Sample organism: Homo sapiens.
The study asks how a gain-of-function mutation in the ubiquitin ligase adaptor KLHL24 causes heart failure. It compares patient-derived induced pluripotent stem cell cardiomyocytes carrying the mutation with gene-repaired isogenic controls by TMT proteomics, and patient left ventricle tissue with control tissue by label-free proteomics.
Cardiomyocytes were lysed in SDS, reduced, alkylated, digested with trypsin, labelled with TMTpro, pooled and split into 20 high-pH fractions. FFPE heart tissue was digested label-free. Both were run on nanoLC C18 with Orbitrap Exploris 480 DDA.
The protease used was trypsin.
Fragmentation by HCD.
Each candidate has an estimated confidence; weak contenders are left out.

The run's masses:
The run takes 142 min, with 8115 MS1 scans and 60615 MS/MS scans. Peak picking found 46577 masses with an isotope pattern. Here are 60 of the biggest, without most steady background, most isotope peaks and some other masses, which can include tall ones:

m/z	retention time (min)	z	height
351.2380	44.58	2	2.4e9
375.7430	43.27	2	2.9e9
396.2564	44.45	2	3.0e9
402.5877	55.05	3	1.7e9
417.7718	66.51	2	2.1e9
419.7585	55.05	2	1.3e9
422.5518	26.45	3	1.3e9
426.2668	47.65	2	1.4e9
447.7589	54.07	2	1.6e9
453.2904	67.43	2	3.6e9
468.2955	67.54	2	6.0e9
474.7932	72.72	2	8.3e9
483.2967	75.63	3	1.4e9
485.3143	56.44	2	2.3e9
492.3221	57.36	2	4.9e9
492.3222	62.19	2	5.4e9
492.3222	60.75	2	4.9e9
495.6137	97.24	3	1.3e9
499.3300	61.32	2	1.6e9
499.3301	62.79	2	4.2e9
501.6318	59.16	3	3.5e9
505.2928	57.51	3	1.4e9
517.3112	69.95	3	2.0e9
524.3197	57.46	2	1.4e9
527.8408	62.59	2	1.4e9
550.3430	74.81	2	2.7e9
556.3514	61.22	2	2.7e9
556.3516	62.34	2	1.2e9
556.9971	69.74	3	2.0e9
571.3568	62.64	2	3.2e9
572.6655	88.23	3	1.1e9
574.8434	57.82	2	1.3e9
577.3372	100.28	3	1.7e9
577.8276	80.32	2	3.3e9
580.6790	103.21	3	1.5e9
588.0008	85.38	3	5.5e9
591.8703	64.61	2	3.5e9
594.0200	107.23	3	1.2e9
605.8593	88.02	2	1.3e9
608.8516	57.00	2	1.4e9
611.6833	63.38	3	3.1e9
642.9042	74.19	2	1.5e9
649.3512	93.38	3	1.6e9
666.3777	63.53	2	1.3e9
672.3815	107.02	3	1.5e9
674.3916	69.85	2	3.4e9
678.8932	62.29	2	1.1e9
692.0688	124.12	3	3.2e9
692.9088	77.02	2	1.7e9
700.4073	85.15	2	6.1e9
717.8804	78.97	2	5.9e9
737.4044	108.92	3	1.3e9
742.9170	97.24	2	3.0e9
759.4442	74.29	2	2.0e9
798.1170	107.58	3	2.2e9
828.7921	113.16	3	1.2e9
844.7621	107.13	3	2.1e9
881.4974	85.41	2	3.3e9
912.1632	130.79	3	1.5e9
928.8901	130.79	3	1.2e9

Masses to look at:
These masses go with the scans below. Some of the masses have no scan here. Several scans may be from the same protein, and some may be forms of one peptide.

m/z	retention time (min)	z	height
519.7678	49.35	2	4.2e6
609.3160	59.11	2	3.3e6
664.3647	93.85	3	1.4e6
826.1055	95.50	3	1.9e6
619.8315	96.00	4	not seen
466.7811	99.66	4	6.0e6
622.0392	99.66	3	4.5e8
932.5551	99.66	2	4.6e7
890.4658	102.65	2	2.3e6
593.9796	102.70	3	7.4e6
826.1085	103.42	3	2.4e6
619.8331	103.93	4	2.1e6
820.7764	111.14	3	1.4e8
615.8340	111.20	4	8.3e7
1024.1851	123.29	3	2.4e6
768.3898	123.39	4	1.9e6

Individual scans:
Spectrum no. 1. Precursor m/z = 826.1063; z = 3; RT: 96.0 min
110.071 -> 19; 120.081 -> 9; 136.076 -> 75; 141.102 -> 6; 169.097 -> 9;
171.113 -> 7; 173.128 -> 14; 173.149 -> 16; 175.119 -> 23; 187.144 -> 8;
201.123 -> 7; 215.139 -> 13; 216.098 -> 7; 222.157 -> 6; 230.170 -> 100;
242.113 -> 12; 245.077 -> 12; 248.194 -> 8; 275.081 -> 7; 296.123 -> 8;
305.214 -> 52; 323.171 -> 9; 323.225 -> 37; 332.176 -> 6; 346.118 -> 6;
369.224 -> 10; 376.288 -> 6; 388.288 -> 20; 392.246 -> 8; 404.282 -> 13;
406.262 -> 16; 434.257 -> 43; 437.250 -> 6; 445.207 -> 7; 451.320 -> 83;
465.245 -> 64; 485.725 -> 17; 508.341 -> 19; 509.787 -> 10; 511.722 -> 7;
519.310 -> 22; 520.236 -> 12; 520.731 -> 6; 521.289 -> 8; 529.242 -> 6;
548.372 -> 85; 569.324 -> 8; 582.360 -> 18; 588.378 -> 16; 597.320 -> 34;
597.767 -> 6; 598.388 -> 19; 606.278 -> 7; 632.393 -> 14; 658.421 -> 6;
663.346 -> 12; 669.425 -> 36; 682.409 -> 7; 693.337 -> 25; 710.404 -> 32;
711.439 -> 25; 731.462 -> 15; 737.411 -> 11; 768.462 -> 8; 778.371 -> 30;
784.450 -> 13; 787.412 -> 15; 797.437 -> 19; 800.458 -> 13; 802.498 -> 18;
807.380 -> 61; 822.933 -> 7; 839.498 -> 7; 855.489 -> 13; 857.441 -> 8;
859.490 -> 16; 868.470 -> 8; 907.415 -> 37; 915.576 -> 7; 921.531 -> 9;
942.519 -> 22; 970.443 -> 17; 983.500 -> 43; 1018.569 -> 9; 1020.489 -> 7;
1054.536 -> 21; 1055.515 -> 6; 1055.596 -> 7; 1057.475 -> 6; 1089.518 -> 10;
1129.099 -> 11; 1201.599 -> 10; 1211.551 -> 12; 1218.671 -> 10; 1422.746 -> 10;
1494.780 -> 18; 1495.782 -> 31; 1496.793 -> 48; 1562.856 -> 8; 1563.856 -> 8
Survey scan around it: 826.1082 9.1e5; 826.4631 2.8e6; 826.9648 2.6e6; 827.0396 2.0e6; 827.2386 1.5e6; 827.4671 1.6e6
Peptide: (+304.21)-TIRPMDM(+15.99)ETIEASVMK(+304.21) (0.85)
Source protein: Pyruvate dehydrogenase E1 component subunit beta, mitochondrial (PDHB, P11177)
Peak identities: 305.21 whole tag, 406.26 b1, 451.32 y1, 509.79 b6^2, 582.36 y2, 658.42 b3-NH3, 768.46 y4, 839.50 y5, 1018.57 b6
Looks chimeric with: (+304.21)-EYLSADAFK(+304.21)/2 at m/z 826.46, with 597.32 b2, 598.39 y2, 669.43 y3, 710.40 b3, 784.45 y4, 797.44 b4, 855.49 y5, 868.47 b5, 942.52 y6, 983.50 b6, 1054.54 b7, 1201.60 b8, 1218.67 y8

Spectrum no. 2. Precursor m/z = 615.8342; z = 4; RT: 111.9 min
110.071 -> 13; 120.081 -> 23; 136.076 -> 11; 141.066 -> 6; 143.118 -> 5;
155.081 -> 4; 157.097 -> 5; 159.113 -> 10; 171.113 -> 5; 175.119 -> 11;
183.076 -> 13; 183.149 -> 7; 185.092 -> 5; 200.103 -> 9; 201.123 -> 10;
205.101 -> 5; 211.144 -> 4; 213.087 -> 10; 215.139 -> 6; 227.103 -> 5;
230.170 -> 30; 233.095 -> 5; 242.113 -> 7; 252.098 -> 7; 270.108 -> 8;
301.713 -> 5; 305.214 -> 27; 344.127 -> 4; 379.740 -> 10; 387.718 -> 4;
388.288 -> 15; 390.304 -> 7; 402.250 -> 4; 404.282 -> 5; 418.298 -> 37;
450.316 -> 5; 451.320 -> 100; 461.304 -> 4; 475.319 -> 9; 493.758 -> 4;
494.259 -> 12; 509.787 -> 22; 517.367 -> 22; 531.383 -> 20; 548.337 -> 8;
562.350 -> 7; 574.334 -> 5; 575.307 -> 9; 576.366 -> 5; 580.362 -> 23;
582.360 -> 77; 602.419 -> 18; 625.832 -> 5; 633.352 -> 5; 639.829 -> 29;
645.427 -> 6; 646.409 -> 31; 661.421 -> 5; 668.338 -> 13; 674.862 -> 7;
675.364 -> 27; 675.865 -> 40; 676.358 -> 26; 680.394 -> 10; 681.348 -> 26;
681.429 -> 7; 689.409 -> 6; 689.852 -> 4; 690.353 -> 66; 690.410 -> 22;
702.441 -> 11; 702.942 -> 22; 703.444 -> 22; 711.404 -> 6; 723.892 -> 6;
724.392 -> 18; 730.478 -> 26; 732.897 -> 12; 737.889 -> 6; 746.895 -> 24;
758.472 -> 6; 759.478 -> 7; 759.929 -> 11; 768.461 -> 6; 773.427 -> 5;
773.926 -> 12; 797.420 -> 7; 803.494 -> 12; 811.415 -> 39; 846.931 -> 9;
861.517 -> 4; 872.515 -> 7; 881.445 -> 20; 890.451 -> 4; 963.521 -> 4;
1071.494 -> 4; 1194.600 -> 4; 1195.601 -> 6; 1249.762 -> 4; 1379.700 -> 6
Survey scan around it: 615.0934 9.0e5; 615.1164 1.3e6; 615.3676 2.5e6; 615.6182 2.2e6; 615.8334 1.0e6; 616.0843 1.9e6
Against scan 1, the neutral mass is about 15.99 Da lighter. Recurring here: scan 1's b6^2, y1, y2 and y4.
Peptide: (+304.21)-TIRPMDMETIEASVMK(+304.21) (0.98)
Source protein: Pyruvate dehydrogenase E1 component subunit beta, mitochondrial (PDHB, P11177)
Peak identities: 305.21 whole tag, 344.13 internal PMD, 451.32 y1, 509.79 b6^2, 575.31 b7^2, 582.36 y2, 639.83 b8^2, 681.35 b9-H2O^2, 681.43 y3, 690.35 b9^2, 737.89 b10-H2O^2, 746.90 b10^2, 768.46 y4, 811.42 b11^2, 846.93 b12^2, 881.45 b13-H2O^2, 890.45 b13^2, 1379.70 b9

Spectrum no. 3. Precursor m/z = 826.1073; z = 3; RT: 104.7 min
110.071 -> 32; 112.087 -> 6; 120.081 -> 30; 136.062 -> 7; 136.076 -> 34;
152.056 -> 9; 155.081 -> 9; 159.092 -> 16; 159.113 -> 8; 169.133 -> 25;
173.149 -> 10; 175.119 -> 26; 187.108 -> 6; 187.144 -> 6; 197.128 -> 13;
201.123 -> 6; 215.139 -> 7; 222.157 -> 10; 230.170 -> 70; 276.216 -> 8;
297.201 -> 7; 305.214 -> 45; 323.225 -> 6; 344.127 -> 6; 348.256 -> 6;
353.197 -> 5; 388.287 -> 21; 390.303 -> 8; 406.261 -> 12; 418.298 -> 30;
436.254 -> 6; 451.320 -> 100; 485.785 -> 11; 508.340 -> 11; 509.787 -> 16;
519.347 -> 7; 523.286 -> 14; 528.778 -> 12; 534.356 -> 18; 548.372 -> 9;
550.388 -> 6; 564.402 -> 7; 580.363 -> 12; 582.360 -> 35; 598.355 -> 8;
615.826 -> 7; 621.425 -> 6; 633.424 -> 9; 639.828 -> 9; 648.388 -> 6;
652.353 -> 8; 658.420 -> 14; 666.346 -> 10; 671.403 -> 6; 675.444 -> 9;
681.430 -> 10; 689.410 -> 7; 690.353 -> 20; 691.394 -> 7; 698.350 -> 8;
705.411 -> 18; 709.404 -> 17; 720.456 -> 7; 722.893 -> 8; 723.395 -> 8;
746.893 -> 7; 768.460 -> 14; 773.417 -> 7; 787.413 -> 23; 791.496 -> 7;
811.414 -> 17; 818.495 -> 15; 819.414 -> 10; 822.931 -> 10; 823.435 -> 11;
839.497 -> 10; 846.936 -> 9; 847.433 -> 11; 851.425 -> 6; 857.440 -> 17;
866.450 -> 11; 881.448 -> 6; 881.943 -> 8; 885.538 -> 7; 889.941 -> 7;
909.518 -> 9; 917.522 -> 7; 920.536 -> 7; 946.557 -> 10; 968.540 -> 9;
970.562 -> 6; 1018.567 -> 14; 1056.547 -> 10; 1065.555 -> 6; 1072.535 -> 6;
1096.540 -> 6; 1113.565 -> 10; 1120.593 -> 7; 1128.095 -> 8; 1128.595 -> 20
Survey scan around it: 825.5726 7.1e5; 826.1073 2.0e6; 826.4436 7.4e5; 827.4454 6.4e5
Same precursor as scan 1, but 9 min later. The peaks in common include scan 1's b1, b6, b6^2, y1, y2, y4 and y5.
Peptide: (+304.21)-TIRPMDM(+15.99)ETIEASVMK(+304.21) (0.99)
Source protein: Pyruvate dehydrogenase E1 component subunit beta, mitochondrial (PDHB, P11177)
Peak identities: 112.09 imm. R-NH3, 305.21 whole tag, 344.13 internal PMD, 406.26 b1, 451.32 y1, 509.79 b6^2, 519.35 b2, 582.36 y2, 658.42 b3-NH3, 675.44 b3, 681.43 y3, 698.35 b9^2, 768.46 y4, 819.41 b11^2, 839.50 y5, 889.94 b13-NH3^2, 968.54 y6, 1018.57 b6

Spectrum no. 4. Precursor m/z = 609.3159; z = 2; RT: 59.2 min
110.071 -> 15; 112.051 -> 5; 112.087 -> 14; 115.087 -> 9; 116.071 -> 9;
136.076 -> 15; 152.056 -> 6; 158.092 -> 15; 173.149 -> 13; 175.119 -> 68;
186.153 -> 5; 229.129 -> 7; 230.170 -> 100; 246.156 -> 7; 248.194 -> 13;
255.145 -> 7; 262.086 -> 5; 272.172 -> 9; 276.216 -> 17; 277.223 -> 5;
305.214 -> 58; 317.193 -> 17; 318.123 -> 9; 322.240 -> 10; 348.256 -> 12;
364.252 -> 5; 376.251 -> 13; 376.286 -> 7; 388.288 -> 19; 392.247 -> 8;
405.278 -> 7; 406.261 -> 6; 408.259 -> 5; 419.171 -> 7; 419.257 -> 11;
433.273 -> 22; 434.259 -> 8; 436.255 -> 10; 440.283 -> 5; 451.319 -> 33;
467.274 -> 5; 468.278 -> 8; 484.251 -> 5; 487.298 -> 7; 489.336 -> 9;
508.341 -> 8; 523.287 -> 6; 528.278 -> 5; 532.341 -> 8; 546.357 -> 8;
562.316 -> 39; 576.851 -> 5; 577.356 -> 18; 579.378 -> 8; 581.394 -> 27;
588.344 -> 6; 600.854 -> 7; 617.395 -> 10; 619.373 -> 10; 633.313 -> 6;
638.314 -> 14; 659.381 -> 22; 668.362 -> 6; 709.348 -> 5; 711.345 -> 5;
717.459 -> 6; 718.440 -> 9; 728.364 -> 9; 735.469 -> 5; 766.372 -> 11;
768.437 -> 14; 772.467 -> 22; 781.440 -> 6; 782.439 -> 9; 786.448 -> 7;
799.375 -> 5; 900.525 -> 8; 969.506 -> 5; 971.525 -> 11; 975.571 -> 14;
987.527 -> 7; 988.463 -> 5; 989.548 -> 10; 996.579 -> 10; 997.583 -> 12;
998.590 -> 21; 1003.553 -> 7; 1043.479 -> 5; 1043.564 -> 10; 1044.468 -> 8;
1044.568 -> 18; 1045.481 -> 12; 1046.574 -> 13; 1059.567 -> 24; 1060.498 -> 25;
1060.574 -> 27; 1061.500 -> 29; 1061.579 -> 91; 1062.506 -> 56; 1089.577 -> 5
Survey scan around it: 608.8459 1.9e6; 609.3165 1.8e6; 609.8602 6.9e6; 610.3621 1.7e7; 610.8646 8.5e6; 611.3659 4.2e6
Peptide: (+304.21)-NLSYTC(+57.02)R (0.90)
Source protein: Nuclear receptor subfamily 2 group F member 6 (NR2F6, P10588) (or a close relative)
Peak identities: 112.09 imm. R-NH3, 136.08 imm. Y, 158.09 y1-NH3, 175.12 y1, 305.21 whole tag, 318.12 y2-NH3, 419.17 y3-NH3, 419.26 b1, 532.34 b2, 619.37 b3, 782.44 b4, 799.38 y6

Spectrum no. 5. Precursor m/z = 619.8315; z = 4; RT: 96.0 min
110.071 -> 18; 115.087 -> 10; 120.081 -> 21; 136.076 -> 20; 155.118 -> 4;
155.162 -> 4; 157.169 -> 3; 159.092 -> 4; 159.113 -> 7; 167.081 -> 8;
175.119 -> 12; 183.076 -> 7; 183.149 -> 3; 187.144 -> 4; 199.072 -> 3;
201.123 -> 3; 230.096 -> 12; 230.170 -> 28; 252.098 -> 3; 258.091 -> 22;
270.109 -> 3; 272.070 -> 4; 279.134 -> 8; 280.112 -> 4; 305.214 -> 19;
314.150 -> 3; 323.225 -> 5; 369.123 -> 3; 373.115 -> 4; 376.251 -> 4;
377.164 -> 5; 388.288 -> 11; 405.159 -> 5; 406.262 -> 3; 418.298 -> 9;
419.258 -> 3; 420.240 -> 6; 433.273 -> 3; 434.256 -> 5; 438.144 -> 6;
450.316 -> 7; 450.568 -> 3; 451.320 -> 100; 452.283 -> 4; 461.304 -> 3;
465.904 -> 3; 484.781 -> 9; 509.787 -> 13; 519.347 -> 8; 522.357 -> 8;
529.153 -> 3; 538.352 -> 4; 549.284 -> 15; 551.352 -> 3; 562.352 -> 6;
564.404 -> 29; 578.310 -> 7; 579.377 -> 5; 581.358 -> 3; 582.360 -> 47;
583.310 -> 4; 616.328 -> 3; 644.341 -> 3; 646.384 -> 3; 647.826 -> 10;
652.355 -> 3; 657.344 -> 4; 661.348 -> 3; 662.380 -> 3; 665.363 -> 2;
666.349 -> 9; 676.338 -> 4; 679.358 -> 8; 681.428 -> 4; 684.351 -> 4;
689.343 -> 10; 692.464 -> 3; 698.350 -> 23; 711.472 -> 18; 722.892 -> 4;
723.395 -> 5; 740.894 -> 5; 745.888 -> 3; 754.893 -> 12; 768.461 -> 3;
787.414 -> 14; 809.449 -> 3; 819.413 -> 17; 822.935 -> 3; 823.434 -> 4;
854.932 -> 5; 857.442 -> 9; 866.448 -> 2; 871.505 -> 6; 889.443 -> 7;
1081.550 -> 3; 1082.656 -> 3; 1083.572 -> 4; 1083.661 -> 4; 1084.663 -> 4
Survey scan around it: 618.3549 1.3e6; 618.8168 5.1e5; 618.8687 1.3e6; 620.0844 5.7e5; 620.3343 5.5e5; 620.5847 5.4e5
The same neutral mass as scan 1, in a different charge state and at about the same time. Shared peaks include that scan's b1, b6^2, y1, y2 and y4.
Peptide: (+304.21)-TIRPMDM(+15.99)ETIEASVMK(+304.21) (0.95)
Source protein: Pyruvate dehydrogenase E1 component subunit beta, mitochondrial (PDHB, P11177)
Peak identities: 305.21 whole tag, 406.26 b1, 451.32 y1, 509.79 b6^2, 519.35 b2, 582.36 y2, 583.31 b7^2, 647.83 b8^2, 681.43 y3, 689.34 b9-H2O^2, 698.35 b9^2, 745.89 b10-H2O^2, 754.89 b10^2, 768.46 y4, 819.41 b11^2, 854.93 b12^2, 889.44 b13-H2O^2

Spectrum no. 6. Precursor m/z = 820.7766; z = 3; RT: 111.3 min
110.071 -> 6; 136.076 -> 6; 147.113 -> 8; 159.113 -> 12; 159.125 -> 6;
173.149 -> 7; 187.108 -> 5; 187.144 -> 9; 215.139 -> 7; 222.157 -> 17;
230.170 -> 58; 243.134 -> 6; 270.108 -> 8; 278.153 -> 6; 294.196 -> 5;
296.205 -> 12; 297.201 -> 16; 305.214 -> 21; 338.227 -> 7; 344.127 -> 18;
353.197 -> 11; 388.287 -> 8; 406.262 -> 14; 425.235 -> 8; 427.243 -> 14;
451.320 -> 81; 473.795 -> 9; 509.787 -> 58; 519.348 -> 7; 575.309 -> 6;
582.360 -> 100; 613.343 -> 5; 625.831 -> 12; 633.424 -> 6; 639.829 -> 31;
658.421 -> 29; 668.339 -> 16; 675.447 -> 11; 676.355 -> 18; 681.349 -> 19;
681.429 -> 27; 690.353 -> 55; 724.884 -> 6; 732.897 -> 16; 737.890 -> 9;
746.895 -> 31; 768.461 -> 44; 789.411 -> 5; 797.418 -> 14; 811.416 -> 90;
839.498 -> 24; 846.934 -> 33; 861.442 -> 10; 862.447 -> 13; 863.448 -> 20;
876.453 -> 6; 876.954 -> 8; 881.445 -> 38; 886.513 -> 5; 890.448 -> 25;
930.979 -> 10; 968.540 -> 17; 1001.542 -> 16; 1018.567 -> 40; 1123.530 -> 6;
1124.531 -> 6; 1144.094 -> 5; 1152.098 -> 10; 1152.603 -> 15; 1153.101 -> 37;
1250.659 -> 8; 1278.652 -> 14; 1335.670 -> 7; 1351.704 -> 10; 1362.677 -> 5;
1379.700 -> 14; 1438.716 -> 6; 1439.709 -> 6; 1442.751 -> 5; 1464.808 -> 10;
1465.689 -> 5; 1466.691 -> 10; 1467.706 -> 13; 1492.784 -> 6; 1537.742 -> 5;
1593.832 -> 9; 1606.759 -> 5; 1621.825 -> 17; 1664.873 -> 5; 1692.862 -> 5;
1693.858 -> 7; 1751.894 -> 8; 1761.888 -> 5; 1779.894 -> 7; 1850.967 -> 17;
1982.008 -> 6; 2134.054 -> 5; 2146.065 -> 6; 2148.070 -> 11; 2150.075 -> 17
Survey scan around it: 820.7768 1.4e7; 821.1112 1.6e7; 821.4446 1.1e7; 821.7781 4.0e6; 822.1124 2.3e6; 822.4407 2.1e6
Same neutral mass as scan 2, at another charge. Recurring here: that scan's b10^2, b11^2, b12^2, b13^2, y1, y2, y3 and y4.
Peptide: (+304.21)-TIRPMDMETIEASVMK(+304.21) (0.99)
Source protein: Pyruvate dehydrogenase E1 component subunit beta, mitochondrial (PDHB, P11177)
Peak identities: 159.11 internal SV-CO, 187.11 internal SV, 187.14 internal TI-CO, 215.14 internal TI, 243.13 internal IE, 305.21 whole tag, 338.23 b3^2, 344.13 internal PMD, 406.26 b1, 451.32 y1, 509.79 b6^2, 519.35 b2, 575.31 b7^2, 582.36 y2, 639.83 b8^2, 658.42 b3-NH3, 675.45 b3, 681.35 b9-H2O^2, 681.43 y3, 690.35 b9^2, 737.89 b10-H2O^2, 746.90 b10^2, 768.46 y4, 811.42 b11^2, 839.50 y5, 846.93 b12^2, 881.45 b13-H2O^2, 886.51 b5-NH3, 890.45 b13^2, 930.98 b14-H2O^2, 968.54 y6, 1001.54 b6-NH3, 1018.57 b6, 1250.66 a8, 1278.65 b8, 1351.70 a9, 1362.68 b9-NH3, 1379.70 b9, 1442.75 y10, 1492.78 b10, 1593.83 a11, 1621.83 b11, 1664.87 a12, 1692.86 b12, 1693.86 b12 13C, 1751.89 a13, 1761.89 b13-H2O, 1779.89 b13

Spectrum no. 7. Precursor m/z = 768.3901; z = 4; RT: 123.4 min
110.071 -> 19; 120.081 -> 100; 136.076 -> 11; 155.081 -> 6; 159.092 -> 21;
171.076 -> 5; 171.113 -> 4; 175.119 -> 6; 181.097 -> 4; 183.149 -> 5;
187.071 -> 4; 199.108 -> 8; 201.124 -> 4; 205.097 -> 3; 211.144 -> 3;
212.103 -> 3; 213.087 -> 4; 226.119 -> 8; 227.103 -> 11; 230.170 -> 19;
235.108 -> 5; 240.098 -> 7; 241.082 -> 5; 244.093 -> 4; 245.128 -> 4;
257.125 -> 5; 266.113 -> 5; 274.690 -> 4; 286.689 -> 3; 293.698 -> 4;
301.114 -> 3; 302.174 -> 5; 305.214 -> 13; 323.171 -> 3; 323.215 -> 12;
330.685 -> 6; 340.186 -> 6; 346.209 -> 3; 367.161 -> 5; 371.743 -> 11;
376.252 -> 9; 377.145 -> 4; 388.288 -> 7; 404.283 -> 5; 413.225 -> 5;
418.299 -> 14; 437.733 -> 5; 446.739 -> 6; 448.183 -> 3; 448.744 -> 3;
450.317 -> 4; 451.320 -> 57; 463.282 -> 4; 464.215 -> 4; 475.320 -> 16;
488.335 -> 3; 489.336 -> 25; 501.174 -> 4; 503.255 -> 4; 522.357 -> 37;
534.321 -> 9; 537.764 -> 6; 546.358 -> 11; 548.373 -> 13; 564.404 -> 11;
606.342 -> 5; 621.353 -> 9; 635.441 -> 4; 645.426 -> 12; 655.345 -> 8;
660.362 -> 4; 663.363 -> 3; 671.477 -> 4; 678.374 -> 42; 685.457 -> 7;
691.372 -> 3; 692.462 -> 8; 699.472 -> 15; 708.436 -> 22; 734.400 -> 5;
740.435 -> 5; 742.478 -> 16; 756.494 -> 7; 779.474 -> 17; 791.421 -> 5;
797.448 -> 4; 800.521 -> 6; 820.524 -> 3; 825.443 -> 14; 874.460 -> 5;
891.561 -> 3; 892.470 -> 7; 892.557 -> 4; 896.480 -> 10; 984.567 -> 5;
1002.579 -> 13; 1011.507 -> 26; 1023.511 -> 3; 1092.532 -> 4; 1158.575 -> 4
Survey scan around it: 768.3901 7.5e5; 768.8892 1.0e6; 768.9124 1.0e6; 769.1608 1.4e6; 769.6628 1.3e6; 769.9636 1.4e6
Peptide: (+304.21)-ASASGFADFTSFGNEEQQLAWAK(+304.21) (0.99)
Source protein: Isoform 2 of Epidermal growth factor receptor substrate 15-like 1 (EPS15L1, Q9UBC2-2)
Peak identities: 120.08 imm. F, 159.09 imm. W, 187.07 internal AD, 205.10 internal GF, 235.11 internal SF, 244.09 internal NE, 257.13 internal QQ, 301.11 internal GNE, 305.21 whole tag, 346.21 y3-NH3^2, 376.25 b1, 448.18 internal FGNE, 451.32 y1, 463.28 b2, 522.36 y2, 534.32 b3, 621.35 b4, 660.36 b5-H2O, 678.37 b5, 708.44 y3, 779.47 y4, 797.45 a6, 825.44 b6, 892.56 y5, 896.48 b7, 1011.51 b8, 1158.58 b9
Looks chimeric with: (+304.21)-GIPLATGDTSPEPELLPGAPLPPPK(+304.21)/4 at m/z 768.94, with 475.32 b2, 548.37 y2, 645.43 y3, 685.46 b4, 742.48 y4, 756.49 b5

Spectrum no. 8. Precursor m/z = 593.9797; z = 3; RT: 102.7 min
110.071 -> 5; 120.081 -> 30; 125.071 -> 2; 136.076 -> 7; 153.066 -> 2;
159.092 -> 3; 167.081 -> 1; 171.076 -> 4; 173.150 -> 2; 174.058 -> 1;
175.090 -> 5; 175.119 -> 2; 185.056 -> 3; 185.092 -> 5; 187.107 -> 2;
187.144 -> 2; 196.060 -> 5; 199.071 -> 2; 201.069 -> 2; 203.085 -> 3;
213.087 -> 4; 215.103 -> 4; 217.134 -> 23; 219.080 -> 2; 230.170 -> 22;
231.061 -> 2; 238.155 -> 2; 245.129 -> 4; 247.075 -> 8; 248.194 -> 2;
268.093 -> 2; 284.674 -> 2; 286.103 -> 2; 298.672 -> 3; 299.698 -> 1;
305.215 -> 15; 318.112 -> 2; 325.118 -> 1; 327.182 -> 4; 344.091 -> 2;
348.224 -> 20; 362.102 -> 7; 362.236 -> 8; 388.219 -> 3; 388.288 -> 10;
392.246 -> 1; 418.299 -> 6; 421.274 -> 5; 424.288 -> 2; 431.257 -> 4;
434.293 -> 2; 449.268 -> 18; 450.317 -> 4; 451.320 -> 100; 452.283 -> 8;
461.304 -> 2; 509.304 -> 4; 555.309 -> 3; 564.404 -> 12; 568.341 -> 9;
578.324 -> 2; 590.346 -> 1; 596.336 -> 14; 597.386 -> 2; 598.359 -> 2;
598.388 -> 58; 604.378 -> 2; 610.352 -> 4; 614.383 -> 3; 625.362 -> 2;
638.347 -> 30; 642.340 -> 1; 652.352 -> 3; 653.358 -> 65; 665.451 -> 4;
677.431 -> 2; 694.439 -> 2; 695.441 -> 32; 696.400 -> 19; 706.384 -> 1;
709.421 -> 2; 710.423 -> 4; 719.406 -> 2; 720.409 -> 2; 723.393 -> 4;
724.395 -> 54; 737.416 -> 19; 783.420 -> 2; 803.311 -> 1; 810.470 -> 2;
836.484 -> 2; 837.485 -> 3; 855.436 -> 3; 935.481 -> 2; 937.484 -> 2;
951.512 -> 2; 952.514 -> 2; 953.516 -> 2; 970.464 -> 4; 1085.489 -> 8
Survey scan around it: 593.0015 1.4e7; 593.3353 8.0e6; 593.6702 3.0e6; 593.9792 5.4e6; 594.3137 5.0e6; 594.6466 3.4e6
Peptide: (+304.21)-GSFGAMDDPFK(+304.21) (0.99)
Source protein: Isoform 2 of Epidermal growth factor receptor substrate 15-like 1 (EPS15L1, Q9UBC2-2) (or a close relative)
Peak identities: 120.08 imm. F, 175.09 internal AM-CO, 185.09 internal DP-CO, 203.09 internal AM, 213.09 internal DP, 217.13 internal PF-CO, 219.08 internal MD-CO, 231.06 internal DD, 245.13 internal PF, 247.08 internal MD, 299.70 y2^2, 305.22 whole tag, 318.11 internal AMD, 348.22 y3^2, 362.10 internal MDD, 362.24 b1, 421.27 a2, 431.26 b2-H2O, 434.29 y1-NH3, 449.27 b2, 451.32 y1, 568.34 a3, 578.32 b3-H2O, 596.34 b3, 598.39 y2, 625.36 a4, 653.36 b4, 677.43 y3-H2O, 695.44 y3, 696.40 a5, 706.38 b5-H2O, 724.40 b5, 810.47 y4, 855.44 b6, 970.46 b7, 1085.49 b8

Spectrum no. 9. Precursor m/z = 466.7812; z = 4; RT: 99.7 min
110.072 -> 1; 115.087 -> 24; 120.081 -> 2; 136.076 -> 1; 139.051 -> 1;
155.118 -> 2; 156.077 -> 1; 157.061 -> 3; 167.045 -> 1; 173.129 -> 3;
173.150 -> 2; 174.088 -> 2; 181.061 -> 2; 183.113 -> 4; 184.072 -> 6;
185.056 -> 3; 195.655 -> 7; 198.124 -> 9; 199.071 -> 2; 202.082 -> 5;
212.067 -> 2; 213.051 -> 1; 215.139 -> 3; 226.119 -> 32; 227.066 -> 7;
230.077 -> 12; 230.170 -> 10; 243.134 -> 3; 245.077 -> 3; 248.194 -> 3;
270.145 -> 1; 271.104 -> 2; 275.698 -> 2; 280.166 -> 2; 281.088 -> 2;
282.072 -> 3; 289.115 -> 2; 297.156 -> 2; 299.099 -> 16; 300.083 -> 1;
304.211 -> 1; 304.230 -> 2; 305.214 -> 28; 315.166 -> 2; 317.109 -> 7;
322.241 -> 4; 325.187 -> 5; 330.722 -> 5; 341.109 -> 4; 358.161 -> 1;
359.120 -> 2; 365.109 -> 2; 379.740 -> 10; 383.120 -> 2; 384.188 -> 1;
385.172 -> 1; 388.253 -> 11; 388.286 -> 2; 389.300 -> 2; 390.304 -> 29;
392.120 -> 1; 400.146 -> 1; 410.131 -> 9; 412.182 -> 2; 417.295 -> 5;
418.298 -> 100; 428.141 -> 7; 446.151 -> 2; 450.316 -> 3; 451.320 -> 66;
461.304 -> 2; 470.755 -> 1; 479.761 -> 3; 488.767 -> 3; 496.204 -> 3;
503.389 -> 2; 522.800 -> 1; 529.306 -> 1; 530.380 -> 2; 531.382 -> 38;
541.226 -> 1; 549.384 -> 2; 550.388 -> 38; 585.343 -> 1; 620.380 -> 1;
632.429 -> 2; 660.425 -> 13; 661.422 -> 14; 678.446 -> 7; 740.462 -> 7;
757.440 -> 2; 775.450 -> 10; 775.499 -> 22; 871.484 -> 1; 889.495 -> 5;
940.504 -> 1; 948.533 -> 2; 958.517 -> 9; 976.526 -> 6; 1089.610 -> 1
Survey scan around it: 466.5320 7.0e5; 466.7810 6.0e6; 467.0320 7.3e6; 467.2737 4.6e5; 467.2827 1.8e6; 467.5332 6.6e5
Peptide: (+304.21)-ILEDNSIPQVK(+304.21) (0.99)
Source protein: Pyruvate dehydrogenase E1 component subunit beta, mitochondrial (PDHB, P11177)
Peak identities: 174.09 internal NS-CO, 184.07 internal NS-H2O, 198.12 internal PQ-CO, 202.08 internal NS, 215.14 internal LE-CO, 226.12 internal PQ, 227.07 internal ED-H2O, 230.08 internal DN, 243.13 internal LE, 245.08 internal ED, 275.70 y2^2, 297.16 internal NSI-H2O, 299.10 internal DNS-H2O, 305.21 whole tag, 315.17 internal NSI, 317.11 internal DNS, 325.19 internal PQV, 341.11 internal EDN-H2O, 358.16 internal LED, 359.12 internal EDN, 379.74 y4-NH3^2, 388.25 y4^2, 390.30 a1, 418.30 b1, 446.15 internal EDNS, 451.32 y1, 503.39 a2, 531.38 b2, 550.39 y2, 632.43 a3, 660.43 b3, 661.42 y3-NH3, 678.45 y3, 757.44 b4-H2O, 775.45 b4, 775.50 y4, 871.48 b5-H2O, 889.50 b5, 948.53 a6, 958.52 b6-H2O, 976.53 b6, 1089.61 b7

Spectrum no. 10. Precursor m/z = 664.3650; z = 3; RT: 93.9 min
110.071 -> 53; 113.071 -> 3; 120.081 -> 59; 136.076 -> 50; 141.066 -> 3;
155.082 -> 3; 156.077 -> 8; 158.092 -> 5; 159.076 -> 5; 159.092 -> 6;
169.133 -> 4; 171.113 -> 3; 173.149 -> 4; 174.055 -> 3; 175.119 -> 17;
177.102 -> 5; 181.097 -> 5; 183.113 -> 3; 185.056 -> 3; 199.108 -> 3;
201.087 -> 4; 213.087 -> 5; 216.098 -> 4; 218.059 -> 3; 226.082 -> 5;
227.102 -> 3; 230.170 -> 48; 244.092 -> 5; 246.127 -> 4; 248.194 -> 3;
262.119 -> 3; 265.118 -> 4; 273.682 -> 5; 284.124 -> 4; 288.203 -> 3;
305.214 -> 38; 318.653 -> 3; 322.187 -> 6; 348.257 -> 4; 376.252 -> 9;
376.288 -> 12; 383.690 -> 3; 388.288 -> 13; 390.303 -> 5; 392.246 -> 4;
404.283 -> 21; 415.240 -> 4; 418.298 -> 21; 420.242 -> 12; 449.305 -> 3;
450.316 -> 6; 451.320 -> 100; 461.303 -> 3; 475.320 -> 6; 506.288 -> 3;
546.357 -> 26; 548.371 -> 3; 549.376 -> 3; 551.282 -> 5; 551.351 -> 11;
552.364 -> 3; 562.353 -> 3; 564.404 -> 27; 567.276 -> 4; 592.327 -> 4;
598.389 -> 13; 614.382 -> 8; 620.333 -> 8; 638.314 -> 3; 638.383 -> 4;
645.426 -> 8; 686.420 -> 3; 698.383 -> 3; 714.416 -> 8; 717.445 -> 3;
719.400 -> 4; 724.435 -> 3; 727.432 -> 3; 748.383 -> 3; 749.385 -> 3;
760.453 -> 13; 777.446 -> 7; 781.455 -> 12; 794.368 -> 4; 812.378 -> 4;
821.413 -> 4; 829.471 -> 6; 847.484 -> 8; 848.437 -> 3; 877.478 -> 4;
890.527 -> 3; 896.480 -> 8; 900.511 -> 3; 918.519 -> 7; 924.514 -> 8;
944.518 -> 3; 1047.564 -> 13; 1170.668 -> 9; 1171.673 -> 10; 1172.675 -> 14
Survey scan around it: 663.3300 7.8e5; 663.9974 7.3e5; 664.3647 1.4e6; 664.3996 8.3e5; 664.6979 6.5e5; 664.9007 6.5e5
Peptide: (+304.21)-LQVDSAEYGC(+57.02)LK(+304.21) (0.99)
Source protein: Nuclear receptor subfamily 2 group F member 6 (NR2F6, P10588)
Peak identities: 136.08 imm. Y, 305.21 whole tag, 390.30 a1, 418.30 b1, 451.32 y1, 546.36 b2, 564.40 y2, 645.43 b3, 724.44 y3, 760.45 b4, 781.46 y4, 829.47 b5-H2O, 847.48 b5, 890.53 a6, 900.51 b6-H2O, 918.52 b6, 944.52 y5, 1047.56 b7

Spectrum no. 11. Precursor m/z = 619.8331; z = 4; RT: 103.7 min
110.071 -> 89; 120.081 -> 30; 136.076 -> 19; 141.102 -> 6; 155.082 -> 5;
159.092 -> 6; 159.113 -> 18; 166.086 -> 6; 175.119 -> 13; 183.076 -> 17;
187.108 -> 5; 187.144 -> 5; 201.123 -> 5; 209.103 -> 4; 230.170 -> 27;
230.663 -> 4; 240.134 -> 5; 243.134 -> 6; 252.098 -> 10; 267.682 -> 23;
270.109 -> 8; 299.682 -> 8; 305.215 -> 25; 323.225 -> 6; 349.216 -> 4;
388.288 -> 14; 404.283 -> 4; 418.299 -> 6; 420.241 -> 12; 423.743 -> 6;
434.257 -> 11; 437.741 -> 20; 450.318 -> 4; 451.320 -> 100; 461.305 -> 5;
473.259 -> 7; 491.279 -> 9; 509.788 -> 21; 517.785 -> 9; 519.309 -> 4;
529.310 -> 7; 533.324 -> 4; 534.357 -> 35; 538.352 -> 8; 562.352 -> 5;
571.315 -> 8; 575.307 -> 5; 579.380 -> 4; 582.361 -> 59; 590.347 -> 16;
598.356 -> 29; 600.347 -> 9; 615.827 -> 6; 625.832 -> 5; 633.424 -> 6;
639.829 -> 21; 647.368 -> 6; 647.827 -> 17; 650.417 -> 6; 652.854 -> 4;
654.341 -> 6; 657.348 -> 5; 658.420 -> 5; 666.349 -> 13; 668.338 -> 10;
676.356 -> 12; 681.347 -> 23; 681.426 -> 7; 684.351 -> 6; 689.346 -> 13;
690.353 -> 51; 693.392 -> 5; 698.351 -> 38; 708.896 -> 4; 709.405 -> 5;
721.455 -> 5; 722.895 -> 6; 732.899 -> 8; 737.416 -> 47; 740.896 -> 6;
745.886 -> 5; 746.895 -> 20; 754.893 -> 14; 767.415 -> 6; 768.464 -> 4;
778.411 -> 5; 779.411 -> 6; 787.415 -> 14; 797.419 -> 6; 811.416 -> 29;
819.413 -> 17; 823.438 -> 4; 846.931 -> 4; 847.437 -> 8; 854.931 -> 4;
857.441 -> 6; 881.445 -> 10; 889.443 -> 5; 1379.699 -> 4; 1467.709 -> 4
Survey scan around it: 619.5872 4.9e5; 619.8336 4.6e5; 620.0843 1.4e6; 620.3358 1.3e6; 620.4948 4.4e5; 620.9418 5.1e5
Against scan 6, this peptide measures about 16.00 Da heavier. Shared peaks include that scan's b7^2, b8^2, b9, b9^2, b10^2, b11^2, b12^2 and y1. Shifted by that mass: scan 6's y2 to 598.36.
Peptide: (+304.21)-TIRPMDMETIEASVM(+15.99)K(+304.21) (0.55) / (+304.21)-TIRPMDM(+15.99)ETIEASVMK(+304.21) (0.25) / (+304.21)-TIRPM(+15.99)DMETIEASVMK(+304.21) (0.15)
The doubt is over which residue is modified.
Source protein: Pyruvate dehydrogenase E1 component subunit beta, mitochondrial (PDHB, P11177)
Peak identities for the first candidate: 267.68 y2-CH4SO^2, 299.68 y2^2, 305.22 whole tag, 349.22 y3^2, 451.32 y1, 509.79 b6^2, 534.36 y2-CH4SO, 575.31 b7^2, 598.36 y2, 633.42 y3-CH4SO, 639.83 b8^2, 658.42 b3-NH3, 681.35 b9-H2O^2, 690.35 b9^2, 746.90 b10^2, 811.42 b11^2, 846.93 b12^2, 847.44 b12^2 13C, 881.45 b13-H2O^2, 1379.70 b9

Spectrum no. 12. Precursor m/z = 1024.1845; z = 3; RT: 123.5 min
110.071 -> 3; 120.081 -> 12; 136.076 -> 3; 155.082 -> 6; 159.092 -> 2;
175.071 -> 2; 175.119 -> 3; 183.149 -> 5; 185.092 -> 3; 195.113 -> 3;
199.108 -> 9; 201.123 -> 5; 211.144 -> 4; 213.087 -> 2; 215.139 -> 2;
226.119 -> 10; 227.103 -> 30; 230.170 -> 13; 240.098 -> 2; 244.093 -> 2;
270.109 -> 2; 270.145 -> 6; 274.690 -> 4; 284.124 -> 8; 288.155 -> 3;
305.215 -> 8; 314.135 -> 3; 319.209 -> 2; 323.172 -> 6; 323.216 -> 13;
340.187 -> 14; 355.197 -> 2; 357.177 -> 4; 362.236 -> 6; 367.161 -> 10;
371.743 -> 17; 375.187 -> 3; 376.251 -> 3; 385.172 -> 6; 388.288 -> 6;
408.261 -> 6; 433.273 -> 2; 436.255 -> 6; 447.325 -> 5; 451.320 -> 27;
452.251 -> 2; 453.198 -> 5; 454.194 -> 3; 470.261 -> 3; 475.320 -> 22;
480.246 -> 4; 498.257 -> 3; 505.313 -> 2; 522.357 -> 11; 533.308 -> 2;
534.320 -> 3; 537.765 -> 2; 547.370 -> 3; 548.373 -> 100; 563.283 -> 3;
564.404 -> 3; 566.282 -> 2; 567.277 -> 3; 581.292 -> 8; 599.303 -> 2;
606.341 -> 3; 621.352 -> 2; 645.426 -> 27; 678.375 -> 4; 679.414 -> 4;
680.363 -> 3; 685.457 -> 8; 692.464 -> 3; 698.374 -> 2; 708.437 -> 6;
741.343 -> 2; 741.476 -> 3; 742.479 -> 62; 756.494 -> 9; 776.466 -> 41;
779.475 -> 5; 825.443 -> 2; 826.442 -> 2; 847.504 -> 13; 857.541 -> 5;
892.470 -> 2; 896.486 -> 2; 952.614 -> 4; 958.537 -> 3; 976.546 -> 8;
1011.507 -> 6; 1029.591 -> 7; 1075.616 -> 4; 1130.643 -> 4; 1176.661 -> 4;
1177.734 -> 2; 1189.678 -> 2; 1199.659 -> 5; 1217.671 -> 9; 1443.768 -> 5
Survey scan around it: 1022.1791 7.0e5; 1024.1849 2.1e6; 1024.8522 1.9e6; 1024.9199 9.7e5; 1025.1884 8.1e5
The same neutral mass as scan 7, in a different charge state and at about the same time. Recurring here: scan 7's b5, b6, b7, b8, y1, y2, y3 and y4.
Peptide: (+304.21)-ASASGFADFTSFGNEEQQLAWAK(+304.21) (0.90)
Source protein: Isoform 2 of Epidermal growth factor receptor substrate 15-like 1 (EPS15L1, Q9UBC2-2)
Peak identities: 120.08 imm. F, 159.09 imm. W, 305.22 whole tag, 376.25 b1, 451.32 y1, 522.36 y2, 534.32 b3, 621.35 b4, 678.38 b5, 708.44 y3, 779.48 y4, 825.44 b6, 826.44 b6 13C, 896.49 b7, 1011.51 b8

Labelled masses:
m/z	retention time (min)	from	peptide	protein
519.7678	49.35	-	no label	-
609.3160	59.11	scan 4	(+304.21)-NLSYTC(+57.02)R	NR2F6 (or a close relative)
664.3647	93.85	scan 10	(+304.21)-LQVDSAEYGC(+57.02)LK(+304.21)	NR2F6
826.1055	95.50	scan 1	(+304.21)-TIRPMDM(+15.99)ETIEASVMK(+304.21)	PDHB
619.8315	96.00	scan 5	(+304.21)-TIRPMDM(+15.99)ETIEASVMK(+304.21)	PDHB
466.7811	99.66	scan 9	(+304.21)-ILEDNSIPQVK(+304.21)	PDHB
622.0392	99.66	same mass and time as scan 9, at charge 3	(+304.21)-ILEDNSIPQVK(+304.21)	PDHB
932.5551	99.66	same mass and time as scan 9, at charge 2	(+304.21)-ILEDNSIPQVK(+304.21)	PDHB
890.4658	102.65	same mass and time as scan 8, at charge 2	(+304.21)-GSFGAMDDPFK(+304.21)	EPS15L1 (or a close relative)
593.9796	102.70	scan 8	(+304.21)-GSFGAMDDPFK(+304.21)	EPS15L1 (or a close relative)
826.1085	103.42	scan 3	(+304.21)-TIRPMDM(+15.99)ETIEASVMK(+304.21)	PDHB
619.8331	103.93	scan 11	(+304.21)-TIRPMDMETIEASVM(+15.99)K(+304.21) (site uncertain)	PDHB
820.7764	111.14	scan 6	(+304.21)-TIRPMDMETIEASVMK(+304.21)	PDHB
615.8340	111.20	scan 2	(+304.21)-TIRPMDMETIEASVMK(+304.21)	PDHB
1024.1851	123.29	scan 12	(+304.21)-ASASGFADFTSFGNEEQQLAWAK(+304.21)	EPS15L1
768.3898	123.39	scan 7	(+304.21)-ASASGFADFTSFGNEEQQLAWAK(+304.21)	EPS15L1

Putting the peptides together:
- Scans 1, 2, 3, 5, 6, 9 and 11: 2 peptides of Pyruvate dehydrogenase E1 component subunit beta, mitochondrial (PDHB, P11177). These scans cover residues 270-285 and 337-347 of its 359 residues.
- Scans 4 and 10: 2 peptides of Nuclear receptor subfamily 2 group F member 6 (NR2F6, P10588). These scans cover residues 87-93 and 295-306 of its 404 residues. 1 of the peptides could also come from a close relative.
- Scans 7, 8 and 12: 2 peptides of Isoform 2 of Epidermal growth factor receptor substrate 15-like 1 (EPS15L1, Q9UBC2-2). These scans cover residues 592-602 and 852-874 of its 910 residues. 1 of the peptides could also come from a close relative.